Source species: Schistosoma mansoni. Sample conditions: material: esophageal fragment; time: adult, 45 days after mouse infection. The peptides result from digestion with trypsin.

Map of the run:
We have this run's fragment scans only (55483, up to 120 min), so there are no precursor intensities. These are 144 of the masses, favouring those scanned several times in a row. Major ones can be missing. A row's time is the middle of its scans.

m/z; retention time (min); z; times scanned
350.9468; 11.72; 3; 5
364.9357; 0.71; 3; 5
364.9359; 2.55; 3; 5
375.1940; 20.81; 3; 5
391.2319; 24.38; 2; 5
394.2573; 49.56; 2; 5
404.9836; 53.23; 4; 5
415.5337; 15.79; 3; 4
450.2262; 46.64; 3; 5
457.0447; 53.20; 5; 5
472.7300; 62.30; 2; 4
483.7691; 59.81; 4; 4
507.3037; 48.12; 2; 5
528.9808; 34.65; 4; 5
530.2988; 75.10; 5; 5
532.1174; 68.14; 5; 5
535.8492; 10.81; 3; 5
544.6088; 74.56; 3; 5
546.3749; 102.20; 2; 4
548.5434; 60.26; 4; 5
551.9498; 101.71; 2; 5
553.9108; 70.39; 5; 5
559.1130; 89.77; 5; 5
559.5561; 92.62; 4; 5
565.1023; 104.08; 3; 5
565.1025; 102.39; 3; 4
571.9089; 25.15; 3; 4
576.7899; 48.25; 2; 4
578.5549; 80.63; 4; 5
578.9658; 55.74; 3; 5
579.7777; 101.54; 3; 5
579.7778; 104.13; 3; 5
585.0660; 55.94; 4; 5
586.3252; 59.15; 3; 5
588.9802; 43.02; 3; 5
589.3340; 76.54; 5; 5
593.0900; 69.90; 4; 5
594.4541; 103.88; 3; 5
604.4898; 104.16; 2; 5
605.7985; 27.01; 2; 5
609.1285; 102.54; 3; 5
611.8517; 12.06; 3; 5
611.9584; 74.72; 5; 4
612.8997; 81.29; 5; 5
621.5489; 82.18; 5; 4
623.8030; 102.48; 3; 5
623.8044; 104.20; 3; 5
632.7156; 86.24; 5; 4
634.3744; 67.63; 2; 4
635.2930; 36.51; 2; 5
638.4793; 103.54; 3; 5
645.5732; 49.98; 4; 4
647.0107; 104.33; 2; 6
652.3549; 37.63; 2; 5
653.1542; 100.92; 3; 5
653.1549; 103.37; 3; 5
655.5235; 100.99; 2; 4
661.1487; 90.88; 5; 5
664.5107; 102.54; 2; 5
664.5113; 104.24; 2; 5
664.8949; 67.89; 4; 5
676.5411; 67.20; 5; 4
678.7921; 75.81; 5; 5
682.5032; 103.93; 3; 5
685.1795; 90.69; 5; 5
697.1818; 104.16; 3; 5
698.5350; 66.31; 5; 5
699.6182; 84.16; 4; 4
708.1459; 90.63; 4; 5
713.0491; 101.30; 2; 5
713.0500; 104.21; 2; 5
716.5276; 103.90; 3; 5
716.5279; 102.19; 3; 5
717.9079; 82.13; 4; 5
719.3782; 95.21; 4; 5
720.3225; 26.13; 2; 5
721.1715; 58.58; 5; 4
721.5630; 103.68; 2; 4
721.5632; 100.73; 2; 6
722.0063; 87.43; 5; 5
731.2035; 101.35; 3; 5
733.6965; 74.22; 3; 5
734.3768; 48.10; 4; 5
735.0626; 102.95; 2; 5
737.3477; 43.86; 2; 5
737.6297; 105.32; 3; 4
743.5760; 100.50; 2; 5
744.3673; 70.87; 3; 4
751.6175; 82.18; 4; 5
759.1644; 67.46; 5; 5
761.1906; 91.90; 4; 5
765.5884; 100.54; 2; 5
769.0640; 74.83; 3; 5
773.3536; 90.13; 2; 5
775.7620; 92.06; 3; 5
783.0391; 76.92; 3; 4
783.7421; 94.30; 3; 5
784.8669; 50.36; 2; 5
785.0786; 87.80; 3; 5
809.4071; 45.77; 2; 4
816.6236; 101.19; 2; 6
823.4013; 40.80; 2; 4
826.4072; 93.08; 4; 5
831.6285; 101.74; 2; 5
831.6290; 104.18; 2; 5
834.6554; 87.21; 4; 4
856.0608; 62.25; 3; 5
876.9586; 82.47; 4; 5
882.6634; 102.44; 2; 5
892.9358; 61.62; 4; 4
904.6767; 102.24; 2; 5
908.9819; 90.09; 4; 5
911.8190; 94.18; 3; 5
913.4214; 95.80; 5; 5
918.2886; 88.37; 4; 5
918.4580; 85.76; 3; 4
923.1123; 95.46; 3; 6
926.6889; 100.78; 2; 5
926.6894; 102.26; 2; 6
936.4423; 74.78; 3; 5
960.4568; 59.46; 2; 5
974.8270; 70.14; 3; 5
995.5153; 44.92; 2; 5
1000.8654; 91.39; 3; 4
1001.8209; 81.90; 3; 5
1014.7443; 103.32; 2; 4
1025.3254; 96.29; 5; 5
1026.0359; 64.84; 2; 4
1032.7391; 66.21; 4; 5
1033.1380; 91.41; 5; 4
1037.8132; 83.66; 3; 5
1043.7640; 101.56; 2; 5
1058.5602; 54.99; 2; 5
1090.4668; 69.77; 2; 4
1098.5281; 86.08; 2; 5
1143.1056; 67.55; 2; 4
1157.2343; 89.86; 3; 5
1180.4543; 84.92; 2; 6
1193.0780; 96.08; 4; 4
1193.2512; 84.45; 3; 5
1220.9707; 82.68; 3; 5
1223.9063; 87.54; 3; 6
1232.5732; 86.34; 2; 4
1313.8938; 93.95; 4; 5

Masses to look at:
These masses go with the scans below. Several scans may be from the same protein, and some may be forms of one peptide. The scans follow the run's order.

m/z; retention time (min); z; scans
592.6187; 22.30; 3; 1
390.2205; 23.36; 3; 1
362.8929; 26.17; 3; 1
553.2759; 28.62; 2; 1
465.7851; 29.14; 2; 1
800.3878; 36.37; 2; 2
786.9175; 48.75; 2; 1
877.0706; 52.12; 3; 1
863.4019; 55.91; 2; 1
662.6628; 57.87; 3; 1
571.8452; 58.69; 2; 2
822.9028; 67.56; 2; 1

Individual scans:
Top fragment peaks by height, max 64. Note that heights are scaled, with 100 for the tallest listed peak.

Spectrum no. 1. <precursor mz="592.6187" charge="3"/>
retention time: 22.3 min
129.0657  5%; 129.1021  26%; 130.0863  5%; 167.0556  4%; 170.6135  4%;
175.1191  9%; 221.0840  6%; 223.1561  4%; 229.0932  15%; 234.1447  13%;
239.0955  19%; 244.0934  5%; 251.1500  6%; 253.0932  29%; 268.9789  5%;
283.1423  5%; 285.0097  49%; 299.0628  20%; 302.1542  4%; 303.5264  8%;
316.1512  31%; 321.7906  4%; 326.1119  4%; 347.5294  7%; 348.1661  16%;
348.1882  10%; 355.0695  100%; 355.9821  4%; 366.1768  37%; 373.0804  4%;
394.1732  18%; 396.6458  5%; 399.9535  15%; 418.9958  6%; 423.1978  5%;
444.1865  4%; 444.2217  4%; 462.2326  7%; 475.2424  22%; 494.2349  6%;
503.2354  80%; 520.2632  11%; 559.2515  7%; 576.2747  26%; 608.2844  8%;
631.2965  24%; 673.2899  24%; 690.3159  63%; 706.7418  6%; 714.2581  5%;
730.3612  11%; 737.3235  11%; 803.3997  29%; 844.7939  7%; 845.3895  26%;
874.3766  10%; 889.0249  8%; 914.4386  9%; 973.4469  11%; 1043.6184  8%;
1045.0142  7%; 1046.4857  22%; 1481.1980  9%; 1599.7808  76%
Candidate peptides: {"HDLHQVDQINNNNSK": 0.99}
Assignments: 503.2354 -> b4; 690.3159 -> y6; 366.1768 -> b3; 316.1512 -> b5 2+; 803.3997 -> y7; 253.0932 -> b2; 129.1021 -> y1-H2O; 845.3895 -> b7; 576.2747 -> y5; 631.2965 -> b5; 673.2899 -> y6-NH3; 1046.4857 -> y9; 475.2424 -> a4; 348.1661 -> b3-H2O; 229.0932 -> NN internal; 234.1447 -> y2; 973.4469 -> b8; 730.3612 -> b6; 348.1882 -> y3; 914.4386 -> y8-NH3; 462.2326 -> y4; 559.2515 -> y5-NH3; 251.1500 -> LH internal; 494.2349 -> DLHQ internal; 244.0934 -> DQ internal; 423.1978 -> b7 2+; 130.0863 -> y1-NH3; 223.1561 -> LH-CO internal; 444.2217 -> y4-H2O

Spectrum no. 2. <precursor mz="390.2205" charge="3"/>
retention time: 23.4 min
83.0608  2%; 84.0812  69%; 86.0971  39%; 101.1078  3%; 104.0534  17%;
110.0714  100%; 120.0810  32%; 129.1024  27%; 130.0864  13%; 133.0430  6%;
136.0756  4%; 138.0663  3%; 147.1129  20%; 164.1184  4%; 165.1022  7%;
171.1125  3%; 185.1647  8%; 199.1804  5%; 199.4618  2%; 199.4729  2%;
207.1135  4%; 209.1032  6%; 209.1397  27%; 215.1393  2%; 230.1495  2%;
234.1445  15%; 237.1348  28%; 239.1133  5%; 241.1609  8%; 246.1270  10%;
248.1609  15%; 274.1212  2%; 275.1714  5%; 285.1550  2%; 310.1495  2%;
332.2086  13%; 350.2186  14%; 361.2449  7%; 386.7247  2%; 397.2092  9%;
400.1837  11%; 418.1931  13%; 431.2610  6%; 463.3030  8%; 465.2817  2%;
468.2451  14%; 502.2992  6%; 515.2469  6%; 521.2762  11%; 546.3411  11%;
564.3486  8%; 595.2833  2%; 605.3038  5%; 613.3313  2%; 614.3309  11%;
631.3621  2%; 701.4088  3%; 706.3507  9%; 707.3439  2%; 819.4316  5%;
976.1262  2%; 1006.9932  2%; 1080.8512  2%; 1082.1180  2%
Candidate peptides: {"HVIITHAYSK": 0.99}
Assignments: 110.0714 -> imm(H); 84.0812 -> imm(K-NH3); 86.0971 -> imm(L/I); 237.1348 -> b2; 209.1397 -> a2; 129.1024 -> y1-H2O; 147.1129 -> y1; 234.1445 -> y2; 350.2186 -> b3; 468.2451 -> y4; 332.2086 -> b3-H2O; 130.0864 -> y1-NH3; 546.3411 -> b5-H2O; 397.2092 -> y3; 706.3507 -> y6; 564.3486 -> b5; 463.3030 -> b4; 209.1032 -> HA internal; 819.4316 -> y7; 605.3038 -> y5; 239.1133 -> TH internal; 136.0756 -> imm(Y); 101.1078 -> imm(K); 701.4088 -> b6; 310.1495 -> THA internal; 215.1393 -> IT internal; 386.7247 -> b7 2+; 465.2817 -> IITH internal
Probable second peptide in the scan: KSDSPMC(cam)ITK (3+), giving 248.1609 -> y2; 361.2449 -> y3; 418.1931 -> b4; 515.2469 -> b5; 521.2762 -> y4

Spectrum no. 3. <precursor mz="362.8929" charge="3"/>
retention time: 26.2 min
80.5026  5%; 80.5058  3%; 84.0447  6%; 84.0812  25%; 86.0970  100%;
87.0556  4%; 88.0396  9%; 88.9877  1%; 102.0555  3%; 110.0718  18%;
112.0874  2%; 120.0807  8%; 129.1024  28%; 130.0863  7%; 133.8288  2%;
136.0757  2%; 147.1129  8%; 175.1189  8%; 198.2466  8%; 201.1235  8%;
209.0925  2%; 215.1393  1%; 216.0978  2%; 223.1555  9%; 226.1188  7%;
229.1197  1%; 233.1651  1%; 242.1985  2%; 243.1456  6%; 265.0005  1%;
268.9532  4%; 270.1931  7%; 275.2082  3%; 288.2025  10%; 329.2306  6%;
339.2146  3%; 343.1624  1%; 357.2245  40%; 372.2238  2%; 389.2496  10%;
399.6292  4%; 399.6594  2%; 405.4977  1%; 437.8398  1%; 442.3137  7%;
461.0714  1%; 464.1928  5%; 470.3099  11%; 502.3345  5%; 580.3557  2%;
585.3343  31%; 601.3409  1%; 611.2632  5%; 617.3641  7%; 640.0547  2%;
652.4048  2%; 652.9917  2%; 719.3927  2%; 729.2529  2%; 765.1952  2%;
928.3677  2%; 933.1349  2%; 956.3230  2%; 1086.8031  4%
Candidate peptides: {"RLSIDINKK": 0.99}
Assignments: 86.0970 -> imm(L/I); 357.2245 -> b3; 585.3343 -> b5; 129.1024 -> y1-H2O; 84.0812 -> imm(K-NH3); 470.3099 -> b4; 389.2496 -> y3; 88.0396 -> imm(D); 147.1129 -> y1; 201.1235 -> LS internal; 617.3641 -> y5; 442.3137 -> a4; 130.0863 -> y1-NH3; 270.1931 -> b2; 243.1456 -> NK internal; 329.2306 -> a3; 502.3345 -> y4; 87.0556 -> imm(N); 339.2146 -> b3-H2O; 275.2082 -> y2; 372.2238 -> y3-NH3; 112.0874 -> imm(R-NH3); 242.1985 -> a2; 343.1624 -> DIN internal; 229.1197 -> ID internal

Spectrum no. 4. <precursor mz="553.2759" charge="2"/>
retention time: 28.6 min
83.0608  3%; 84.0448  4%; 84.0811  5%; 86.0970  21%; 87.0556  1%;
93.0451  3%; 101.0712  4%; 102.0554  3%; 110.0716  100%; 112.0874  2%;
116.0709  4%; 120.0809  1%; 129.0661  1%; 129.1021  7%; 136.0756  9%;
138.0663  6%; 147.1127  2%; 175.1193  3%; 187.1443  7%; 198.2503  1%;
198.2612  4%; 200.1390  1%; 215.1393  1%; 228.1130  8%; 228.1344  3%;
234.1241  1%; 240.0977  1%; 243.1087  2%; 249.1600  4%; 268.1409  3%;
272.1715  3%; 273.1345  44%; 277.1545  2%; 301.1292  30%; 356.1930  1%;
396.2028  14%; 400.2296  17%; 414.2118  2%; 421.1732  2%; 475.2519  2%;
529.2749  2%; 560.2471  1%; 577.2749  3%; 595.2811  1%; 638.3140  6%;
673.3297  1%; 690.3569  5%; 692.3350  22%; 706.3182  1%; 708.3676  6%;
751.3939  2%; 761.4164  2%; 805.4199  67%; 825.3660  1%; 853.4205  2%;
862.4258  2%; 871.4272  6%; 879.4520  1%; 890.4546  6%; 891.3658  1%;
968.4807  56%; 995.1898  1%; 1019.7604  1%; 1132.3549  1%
Candidate peptides: {"HYLYEQRP": 0.99}
Assignments: 110.0716 -> imm(H); 805.4199 -> y6; 968.4807 -> y7; 273.1345 -> a2; 301.1292 -> b2; 692.3350 -> y5; 86.0970 -> imm(L/I); 400.2296 -> y3; 396.2028 -> b3-H2O; 136.0756 -> imm(Y); 84.0448 -> imm(E-H2O); 249.1600 -> YL-CO internal; 116.0709 -> y1; 101.0712 -> imm(Q); 102.0554 -> imm(E); 272.1715 -> y2; 577.2749 -> b4; 529.2749 -> y4; 414.2118 -> b3; 112.0874 -> imm(R-NH3); 277.1545 -> YL internal; 421.1732 -> YEQ internal; 706.3182 -> b5

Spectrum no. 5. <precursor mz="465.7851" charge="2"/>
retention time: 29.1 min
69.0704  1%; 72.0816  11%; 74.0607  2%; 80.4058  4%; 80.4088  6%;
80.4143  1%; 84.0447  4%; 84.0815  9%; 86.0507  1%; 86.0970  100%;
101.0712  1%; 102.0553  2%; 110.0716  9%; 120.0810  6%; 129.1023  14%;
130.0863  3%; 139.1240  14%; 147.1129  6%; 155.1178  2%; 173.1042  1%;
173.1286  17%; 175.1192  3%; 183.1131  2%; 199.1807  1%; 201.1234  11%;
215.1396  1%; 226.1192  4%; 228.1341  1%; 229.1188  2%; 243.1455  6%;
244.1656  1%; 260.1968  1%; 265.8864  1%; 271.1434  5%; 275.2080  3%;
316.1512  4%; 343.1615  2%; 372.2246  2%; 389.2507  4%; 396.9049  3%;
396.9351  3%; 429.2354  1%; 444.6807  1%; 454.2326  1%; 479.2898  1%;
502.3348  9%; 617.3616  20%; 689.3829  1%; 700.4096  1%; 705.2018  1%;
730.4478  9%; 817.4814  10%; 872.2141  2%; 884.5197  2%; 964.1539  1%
Compared with scan 3, this peptide measures about 156.10 Da lighter. The peaks in common include that scan's y1, y2, y3, y4 and y5. Shifted by that mass: scan 3's b3 to 201.1234 (b2 here), b5 to 429.2354 (b4 here).
Candidate peptides: {"LSIDINKK": 0.99}
Assignments: 86.0970 -> imm(L/I); 617.3616 -> y5; 173.1286 -> a2; 129.1023 -> y1-H2O; 201.1234 -> b2; 817.4814 -> y7; 84.0815 -> imm(K-NH3); 730.4478 -> y6; 502.3348 -> y4; 147.1129 -> y1; 243.1455 -> NK internal; 389.2507 -> y3; 316.1512 -> SID internal; 130.0863 -> y1-NH3; 275.2080 -> y2; 229.1188 -> ID internal; 372.2246 -> y3-NH3; 183.1131 -> b2-H2O; 343.1615 -> DIN internal; 228.1341 -> IN internal; 429.2354 -> b4

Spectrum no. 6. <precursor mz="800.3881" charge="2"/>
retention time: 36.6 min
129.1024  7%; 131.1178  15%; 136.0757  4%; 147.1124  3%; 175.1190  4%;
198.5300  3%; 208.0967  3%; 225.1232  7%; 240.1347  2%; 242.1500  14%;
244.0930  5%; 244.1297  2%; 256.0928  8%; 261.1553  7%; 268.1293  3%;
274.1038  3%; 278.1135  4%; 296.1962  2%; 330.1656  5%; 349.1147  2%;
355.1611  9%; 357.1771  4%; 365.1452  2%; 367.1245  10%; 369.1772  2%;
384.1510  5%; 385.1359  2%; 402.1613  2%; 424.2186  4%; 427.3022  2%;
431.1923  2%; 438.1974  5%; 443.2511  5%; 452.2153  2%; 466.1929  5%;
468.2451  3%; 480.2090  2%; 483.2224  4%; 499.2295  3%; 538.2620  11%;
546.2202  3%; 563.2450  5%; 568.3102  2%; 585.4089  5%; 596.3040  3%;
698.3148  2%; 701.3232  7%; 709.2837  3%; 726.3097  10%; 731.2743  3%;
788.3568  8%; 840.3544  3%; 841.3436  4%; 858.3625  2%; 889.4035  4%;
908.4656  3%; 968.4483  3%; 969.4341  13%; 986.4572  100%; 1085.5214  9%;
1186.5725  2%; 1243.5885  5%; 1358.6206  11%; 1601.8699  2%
Candidate peptides: {"LQN(deam)GTVPTSYNYNK": 0.99}
Assignments: 986.4572 -> y8; 242.1500 -> b2; 969.4341 -> y8-NH3; 538.2620 -> y4; 1358.6206 -> y12; 726.3097 -> PTSYNY internal; 1085.5214 -> y9; 788.3568 -> y6; 256.0928 -> N(deam)GT-H2O internal; 225.1232 -> b2-NH3; 261.1553 -> y2; 701.3232 -> y5; 129.1024 -> y1-H2O; 1243.5885 -> y11; 244.0930 -> QN(deam) internal; 563.2450 -> PTSYN internal; 466.1929 -> TSYN internal; 424.2186 -> y3; 357.1771 -> b3; 136.0757 -> imm(Y); 889.4035 -> y7; 278.1135 -> YN internal; 968.4483 -> y8-H2O; 147.1124 -> y1; 274.1038 -> N(deam)GT internal; 596.3040 -> b6-H2O; 1186.5725 -> y10; 244.1297 -> y2-NH3; 365.1452 -> SYN internal; 402.1613 -> QN(deam)GT internal

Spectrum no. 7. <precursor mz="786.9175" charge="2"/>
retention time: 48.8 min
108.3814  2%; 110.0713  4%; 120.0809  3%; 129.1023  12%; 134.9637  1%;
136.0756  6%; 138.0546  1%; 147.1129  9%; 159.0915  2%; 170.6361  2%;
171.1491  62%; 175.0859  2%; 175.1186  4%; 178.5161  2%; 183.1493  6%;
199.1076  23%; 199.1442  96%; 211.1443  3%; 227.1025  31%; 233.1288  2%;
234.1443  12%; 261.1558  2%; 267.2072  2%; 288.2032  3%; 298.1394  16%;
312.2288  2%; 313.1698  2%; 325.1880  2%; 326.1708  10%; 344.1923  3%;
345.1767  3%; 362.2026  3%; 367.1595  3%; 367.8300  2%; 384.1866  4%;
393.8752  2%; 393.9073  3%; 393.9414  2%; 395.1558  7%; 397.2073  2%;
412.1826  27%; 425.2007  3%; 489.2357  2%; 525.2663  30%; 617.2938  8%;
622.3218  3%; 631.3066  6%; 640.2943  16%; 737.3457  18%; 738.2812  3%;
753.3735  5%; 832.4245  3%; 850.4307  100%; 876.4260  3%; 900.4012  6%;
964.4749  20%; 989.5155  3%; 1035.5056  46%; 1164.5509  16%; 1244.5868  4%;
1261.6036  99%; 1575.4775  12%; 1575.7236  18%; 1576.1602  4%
Candidate peptides: {"VVIPEANPIDYQSK": 0.99}
Assignments: 850.4307 -> y7; 1261.6036 -> y11; 199.1442 -> b2; 171.1491 -> a2; 1035.5056 -> y9; 227.1025 -> PE internal; 525.2663 -> y4; 412.1826 -> PEAN internal; 199.1076 -> PE-CO internal; 964.4749 -> y8; 1164.5509 -> y10; 640.2943 -> y5; 298.1394 -> PEA internal; 129.1023 -> y1-H2O; 234.1443 -> y2; 326.1708 -> PID internal; 147.1129 -> y1; 617.2938 -> PIDYQ internal; 136.0756 -> imm(Y); 631.3066 -> y11 2+; 183.1493 -> IP-CO internal; 753.3735 -> y6; 1244.5868 -> y11-NH3; 345.1767 -> y3-NH3; 344.1923 -> y3-H2O; 362.2026 -> y3; 622.3218 -> PEANPI internal; 211.1443 -> IP internal; 832.4245 -> y7-H2O; 325.1880 -> NPI internal; 489.2357 -> PIDY internal; 312.2288 -> b3

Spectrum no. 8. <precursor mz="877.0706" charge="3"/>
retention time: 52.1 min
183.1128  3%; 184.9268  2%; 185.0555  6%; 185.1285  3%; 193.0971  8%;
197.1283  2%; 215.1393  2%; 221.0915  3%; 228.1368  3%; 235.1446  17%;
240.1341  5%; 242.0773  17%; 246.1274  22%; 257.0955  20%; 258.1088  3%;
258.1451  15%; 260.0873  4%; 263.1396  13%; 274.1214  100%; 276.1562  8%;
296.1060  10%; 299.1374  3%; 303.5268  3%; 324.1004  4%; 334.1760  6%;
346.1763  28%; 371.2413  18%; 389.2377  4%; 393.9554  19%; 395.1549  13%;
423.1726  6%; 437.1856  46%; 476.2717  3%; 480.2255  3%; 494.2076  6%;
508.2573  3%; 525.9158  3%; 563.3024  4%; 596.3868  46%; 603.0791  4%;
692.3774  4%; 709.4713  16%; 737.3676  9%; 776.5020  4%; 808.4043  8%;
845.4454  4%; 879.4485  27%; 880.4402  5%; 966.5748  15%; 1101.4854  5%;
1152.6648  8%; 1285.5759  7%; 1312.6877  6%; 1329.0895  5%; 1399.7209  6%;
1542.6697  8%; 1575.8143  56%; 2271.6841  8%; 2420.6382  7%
Candidate peptides: {"DSGYYGTEELDSC(cam)SVQELPKPVR": 0.90}
Assignments: 596.3868 -> y5; 371.2413 -> y3; 242.0773 -> b3-H2O; 709.4713 -> y6; 966.5748 -> y8; 1152.6648 -> y10; 1312.6877 -> y11; 1399.7209 -> y12; 185.0555 -> b2-H2O; 260.0873 -> b3

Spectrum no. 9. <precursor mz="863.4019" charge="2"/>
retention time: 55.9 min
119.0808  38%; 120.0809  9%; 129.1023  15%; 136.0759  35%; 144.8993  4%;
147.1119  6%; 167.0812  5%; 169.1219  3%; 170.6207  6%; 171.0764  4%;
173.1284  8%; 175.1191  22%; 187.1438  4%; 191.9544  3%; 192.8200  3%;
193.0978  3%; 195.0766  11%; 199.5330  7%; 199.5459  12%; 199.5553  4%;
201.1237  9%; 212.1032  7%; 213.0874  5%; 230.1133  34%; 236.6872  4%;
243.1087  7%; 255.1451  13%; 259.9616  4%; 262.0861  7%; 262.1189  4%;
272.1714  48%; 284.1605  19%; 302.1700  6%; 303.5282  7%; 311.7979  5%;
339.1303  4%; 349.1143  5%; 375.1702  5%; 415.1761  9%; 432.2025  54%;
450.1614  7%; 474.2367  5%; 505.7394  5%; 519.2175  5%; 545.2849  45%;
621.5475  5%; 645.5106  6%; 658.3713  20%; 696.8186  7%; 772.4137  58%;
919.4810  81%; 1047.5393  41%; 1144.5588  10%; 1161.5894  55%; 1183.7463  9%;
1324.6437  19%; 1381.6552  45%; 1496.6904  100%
Candidate peptides: {"TQDGYNQFNILC(cam)PR": 0.99}
Assignments: 1496.6904 -> y12; 919.4810 -> y7; 772.4137 -> y6; 1161.5894 -> y9; 432.2025 -> y3; 272.1714 -> y2; 1381.6552 -> y11; 545.2849 -> y4; 1047.5393 -> y8; 136.0759 -> imm(Y); 230.1133 -> b2; 175.1191 -> y1; 658.3713 -> y5; 1324.6437 -> y10; 255.1451 -> y2-NH3; 1144.5588 -> y9-NH3; 120.0809 -> imm(F); 415.1761 -> y3-NH3; 243.1087 -> NQ internal; 212.1032 -> b2-H2O; 450.1614 -> DGYN internal; 213.0874 -> b2-NH3; 262.1189 -> FN internal

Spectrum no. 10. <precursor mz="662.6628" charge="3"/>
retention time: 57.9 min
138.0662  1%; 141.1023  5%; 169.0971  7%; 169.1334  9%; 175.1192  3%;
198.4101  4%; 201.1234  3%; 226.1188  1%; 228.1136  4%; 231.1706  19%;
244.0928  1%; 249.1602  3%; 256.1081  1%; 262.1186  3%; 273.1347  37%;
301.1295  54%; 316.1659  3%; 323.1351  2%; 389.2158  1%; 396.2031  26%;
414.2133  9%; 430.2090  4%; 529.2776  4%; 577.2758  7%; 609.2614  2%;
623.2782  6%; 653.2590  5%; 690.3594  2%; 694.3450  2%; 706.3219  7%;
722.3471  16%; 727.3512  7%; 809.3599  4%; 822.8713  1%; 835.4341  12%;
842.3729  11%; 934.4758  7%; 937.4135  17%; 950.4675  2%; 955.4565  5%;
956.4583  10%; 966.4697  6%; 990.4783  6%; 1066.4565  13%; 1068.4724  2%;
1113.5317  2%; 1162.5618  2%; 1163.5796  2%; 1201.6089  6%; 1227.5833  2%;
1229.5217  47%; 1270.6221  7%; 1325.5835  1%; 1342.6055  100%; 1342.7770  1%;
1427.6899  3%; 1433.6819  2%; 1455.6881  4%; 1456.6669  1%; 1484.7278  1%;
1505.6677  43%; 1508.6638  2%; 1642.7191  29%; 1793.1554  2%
Compared with scan 4, this peptide measures about 880.43 Da heavier. The peaks in common include scan 4's b2, b3, b4 and b5.
Candidate peptides: {"HYLYEQRPYYNDILV": 0.99}
Assignments: 301.1295 -> b2; 273.1347 -> a2; 1642.7191 -> b12; 396.2031 -> b3-H2O; 231.1706 -> y2; 414.2133 -> b3; 577.2758 -> b4; 706.3219 -> b5; 990.4783 -> b7; 653.2590 -> PYYND internal

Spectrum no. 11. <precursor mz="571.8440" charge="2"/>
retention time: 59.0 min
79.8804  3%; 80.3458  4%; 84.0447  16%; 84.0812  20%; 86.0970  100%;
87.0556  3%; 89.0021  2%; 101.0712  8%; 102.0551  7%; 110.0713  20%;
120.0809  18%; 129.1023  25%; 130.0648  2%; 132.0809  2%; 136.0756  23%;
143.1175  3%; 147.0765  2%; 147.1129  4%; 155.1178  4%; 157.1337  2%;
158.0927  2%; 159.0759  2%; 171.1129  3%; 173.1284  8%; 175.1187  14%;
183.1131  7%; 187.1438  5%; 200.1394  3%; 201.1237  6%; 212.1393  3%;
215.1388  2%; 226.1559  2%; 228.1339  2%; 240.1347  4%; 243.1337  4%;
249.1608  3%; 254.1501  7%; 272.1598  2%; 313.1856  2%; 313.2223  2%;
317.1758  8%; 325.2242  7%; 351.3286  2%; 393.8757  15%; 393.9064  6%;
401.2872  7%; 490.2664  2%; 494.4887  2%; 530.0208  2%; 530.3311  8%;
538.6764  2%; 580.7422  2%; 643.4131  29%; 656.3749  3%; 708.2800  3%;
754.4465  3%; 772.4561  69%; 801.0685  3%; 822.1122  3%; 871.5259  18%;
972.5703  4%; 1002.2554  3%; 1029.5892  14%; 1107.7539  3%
Candidate peptides: {"LGTVELELLR": 0.99}
Assignments: 86.0970 -> imm(L/I); 772.4561 -> y6; 643.4131 -> y5; 871.5259 -> y7; 84.0447 -> imm(E-H2O); 1029.5892 -> y9; 175.1187 -> y1; 530.3311 -> y4; 173.1284 -> TV-CO internal; 401.2872 -> y3; 254.1501 -> b3-H2O; 102.0551 -> imm(E); 183.1131 -> TV-H2O internal; 201.1237 -> TV internal; 972.5703 -> y8; 243.1337 -> EL internal; 143.1175 -> a2; 171.1129 -> b2; 754.4465 -> y6-H2O; 215.1388 -> EL-CO internal; 272.1598 -> b3; 159.0759 -> GT internal; 158.0927 -> y1-NH3

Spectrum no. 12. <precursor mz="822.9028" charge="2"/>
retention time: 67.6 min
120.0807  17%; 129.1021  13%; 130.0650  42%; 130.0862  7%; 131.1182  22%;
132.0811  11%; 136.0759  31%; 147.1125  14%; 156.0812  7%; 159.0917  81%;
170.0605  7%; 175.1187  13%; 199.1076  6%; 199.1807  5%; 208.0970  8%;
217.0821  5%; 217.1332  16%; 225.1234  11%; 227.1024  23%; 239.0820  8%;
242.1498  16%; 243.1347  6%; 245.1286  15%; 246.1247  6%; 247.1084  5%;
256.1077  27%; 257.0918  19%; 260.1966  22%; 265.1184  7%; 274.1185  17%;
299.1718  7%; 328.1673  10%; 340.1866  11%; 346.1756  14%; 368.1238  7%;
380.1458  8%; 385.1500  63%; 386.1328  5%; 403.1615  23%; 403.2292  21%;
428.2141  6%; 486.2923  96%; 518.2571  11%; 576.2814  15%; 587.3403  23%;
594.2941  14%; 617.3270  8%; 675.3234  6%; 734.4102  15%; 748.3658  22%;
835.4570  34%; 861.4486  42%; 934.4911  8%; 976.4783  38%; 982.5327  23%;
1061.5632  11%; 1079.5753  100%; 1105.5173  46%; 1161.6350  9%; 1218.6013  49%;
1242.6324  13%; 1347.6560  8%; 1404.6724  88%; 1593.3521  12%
Candidate peptides: {"WSEYPFTFTPEIK": 0.99}
Assignments: 1079.5753 -> y9; 486.2923 -> y4; 159.0917 -> imm(W); 385.1500 -> b3-H2O; 835.4570 -> y7; 136.0759 -> imm(Y); 256.1077 -> b2-H2O; 403.1615 -> b3; 982.5327 -> y8; 227.1024 -> PE internal; 587.3403 -> y5; 260.1966 -> y2; 274.1185 -> b2; 120.0807 -> imm(F); 217.1332 -> PF-CO internal; 245.1286 -> PF internal; 734.4102 -> y6; 346.1756 -> PFT internal; 147.1125 -> y1; 594.2941 -> PFTFT internal; 1242.6324 -> y10; 129.1021 -> y1-H2O; 340.1866 -> PEI internal; 225.1234 -> EI-H2O internal; 1061.5632 -> y9-H2O; 328.1673 -> PFT-H2O internal; 380.1458 -> SEY internal; 130.0862 -> y1-NH3; 243.1347 -> EI internal; 246.1247 -> a2; 199.1076 -> TP internal; 217.0821 -> SE internal
Probable second peptide in the scan: LQGELEDLMVDVER (2+), giving 175.1187 -> y1; 242.1498 -> b2; 299.1718 -> b3; 403.2292 -> y3; 428.2141 -> b4; 518.2571 -> y4; 617.3270 -> y5; 748.3658 -> y6; 861.4486 -> y7; 976.4783 -> y8; 1105.5173 -> y9; 1218.6013 -> y10; 1404.6724 -> y12

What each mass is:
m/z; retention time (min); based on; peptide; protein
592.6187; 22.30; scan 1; HDLHQVDQINNNNSK; Rab GTPase domain-containing protein (A0A3Q0KDD7)
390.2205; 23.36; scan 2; HVIITHAYSK; Rab GTPase domain-containing protein (A0A3Q0KDD7)
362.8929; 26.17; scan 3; RLSIDINKK; Rab GTPase domain-containing protein (A0A3Q0KDD7)
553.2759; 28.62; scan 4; HYLYEQRP; Secreted protein (A0A5K4F7S3)
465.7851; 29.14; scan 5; LSIDINKK; Rab GTPase domain-containing protein (A0A3Q0KDD7)
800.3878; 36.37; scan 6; LQN(deam)GTVPTSYNYNK; Rab GTPase domain-containing protein (A0A3Q0KDD7)
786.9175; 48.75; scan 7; VVIPEANPIDYQSK; Secreted protein (A0A5K4F7S3)
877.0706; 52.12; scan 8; DSGYYGTEELDSC(cam)SVQELPKPVR; F-spondin, putative (A0A3Q0KUB1)
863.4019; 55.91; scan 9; TQDGYNQFNILC(cam)PR; Guanine nucleotide exchange factor mss4,putative (G4LUP9)
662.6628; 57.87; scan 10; HYLYEQRPYYNDILV; Secreted protein (A0A5K4F7S3)
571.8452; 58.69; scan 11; LGTVELELLR; F-spondin, putative (A0A3Q0KUB1)
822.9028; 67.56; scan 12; WSEYPFTFTPEIK; Secreted protein (A0A5K4F7S3)

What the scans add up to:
- Scans 1, 2, 3, 5 and 6: 5 peptides of Rab GTPase domain-containing protein (A0A3Q0KDD7). These scans cover residues 208-216, 273-301 and 379-388 of its 396 residues.
- Scans 4, 7, 10 and 12: 4 peptides of Secreted protein (A0A5K4F7S3). These scans cover residues 32-45, 56-68 and 70-84 of its 84 residues.
- Scans 8 and 11: 2 peptides of F-spondin, putative (A0A3Q0KUB1). These scans cover residues 292-314 and 577-586 of its 1034 residues.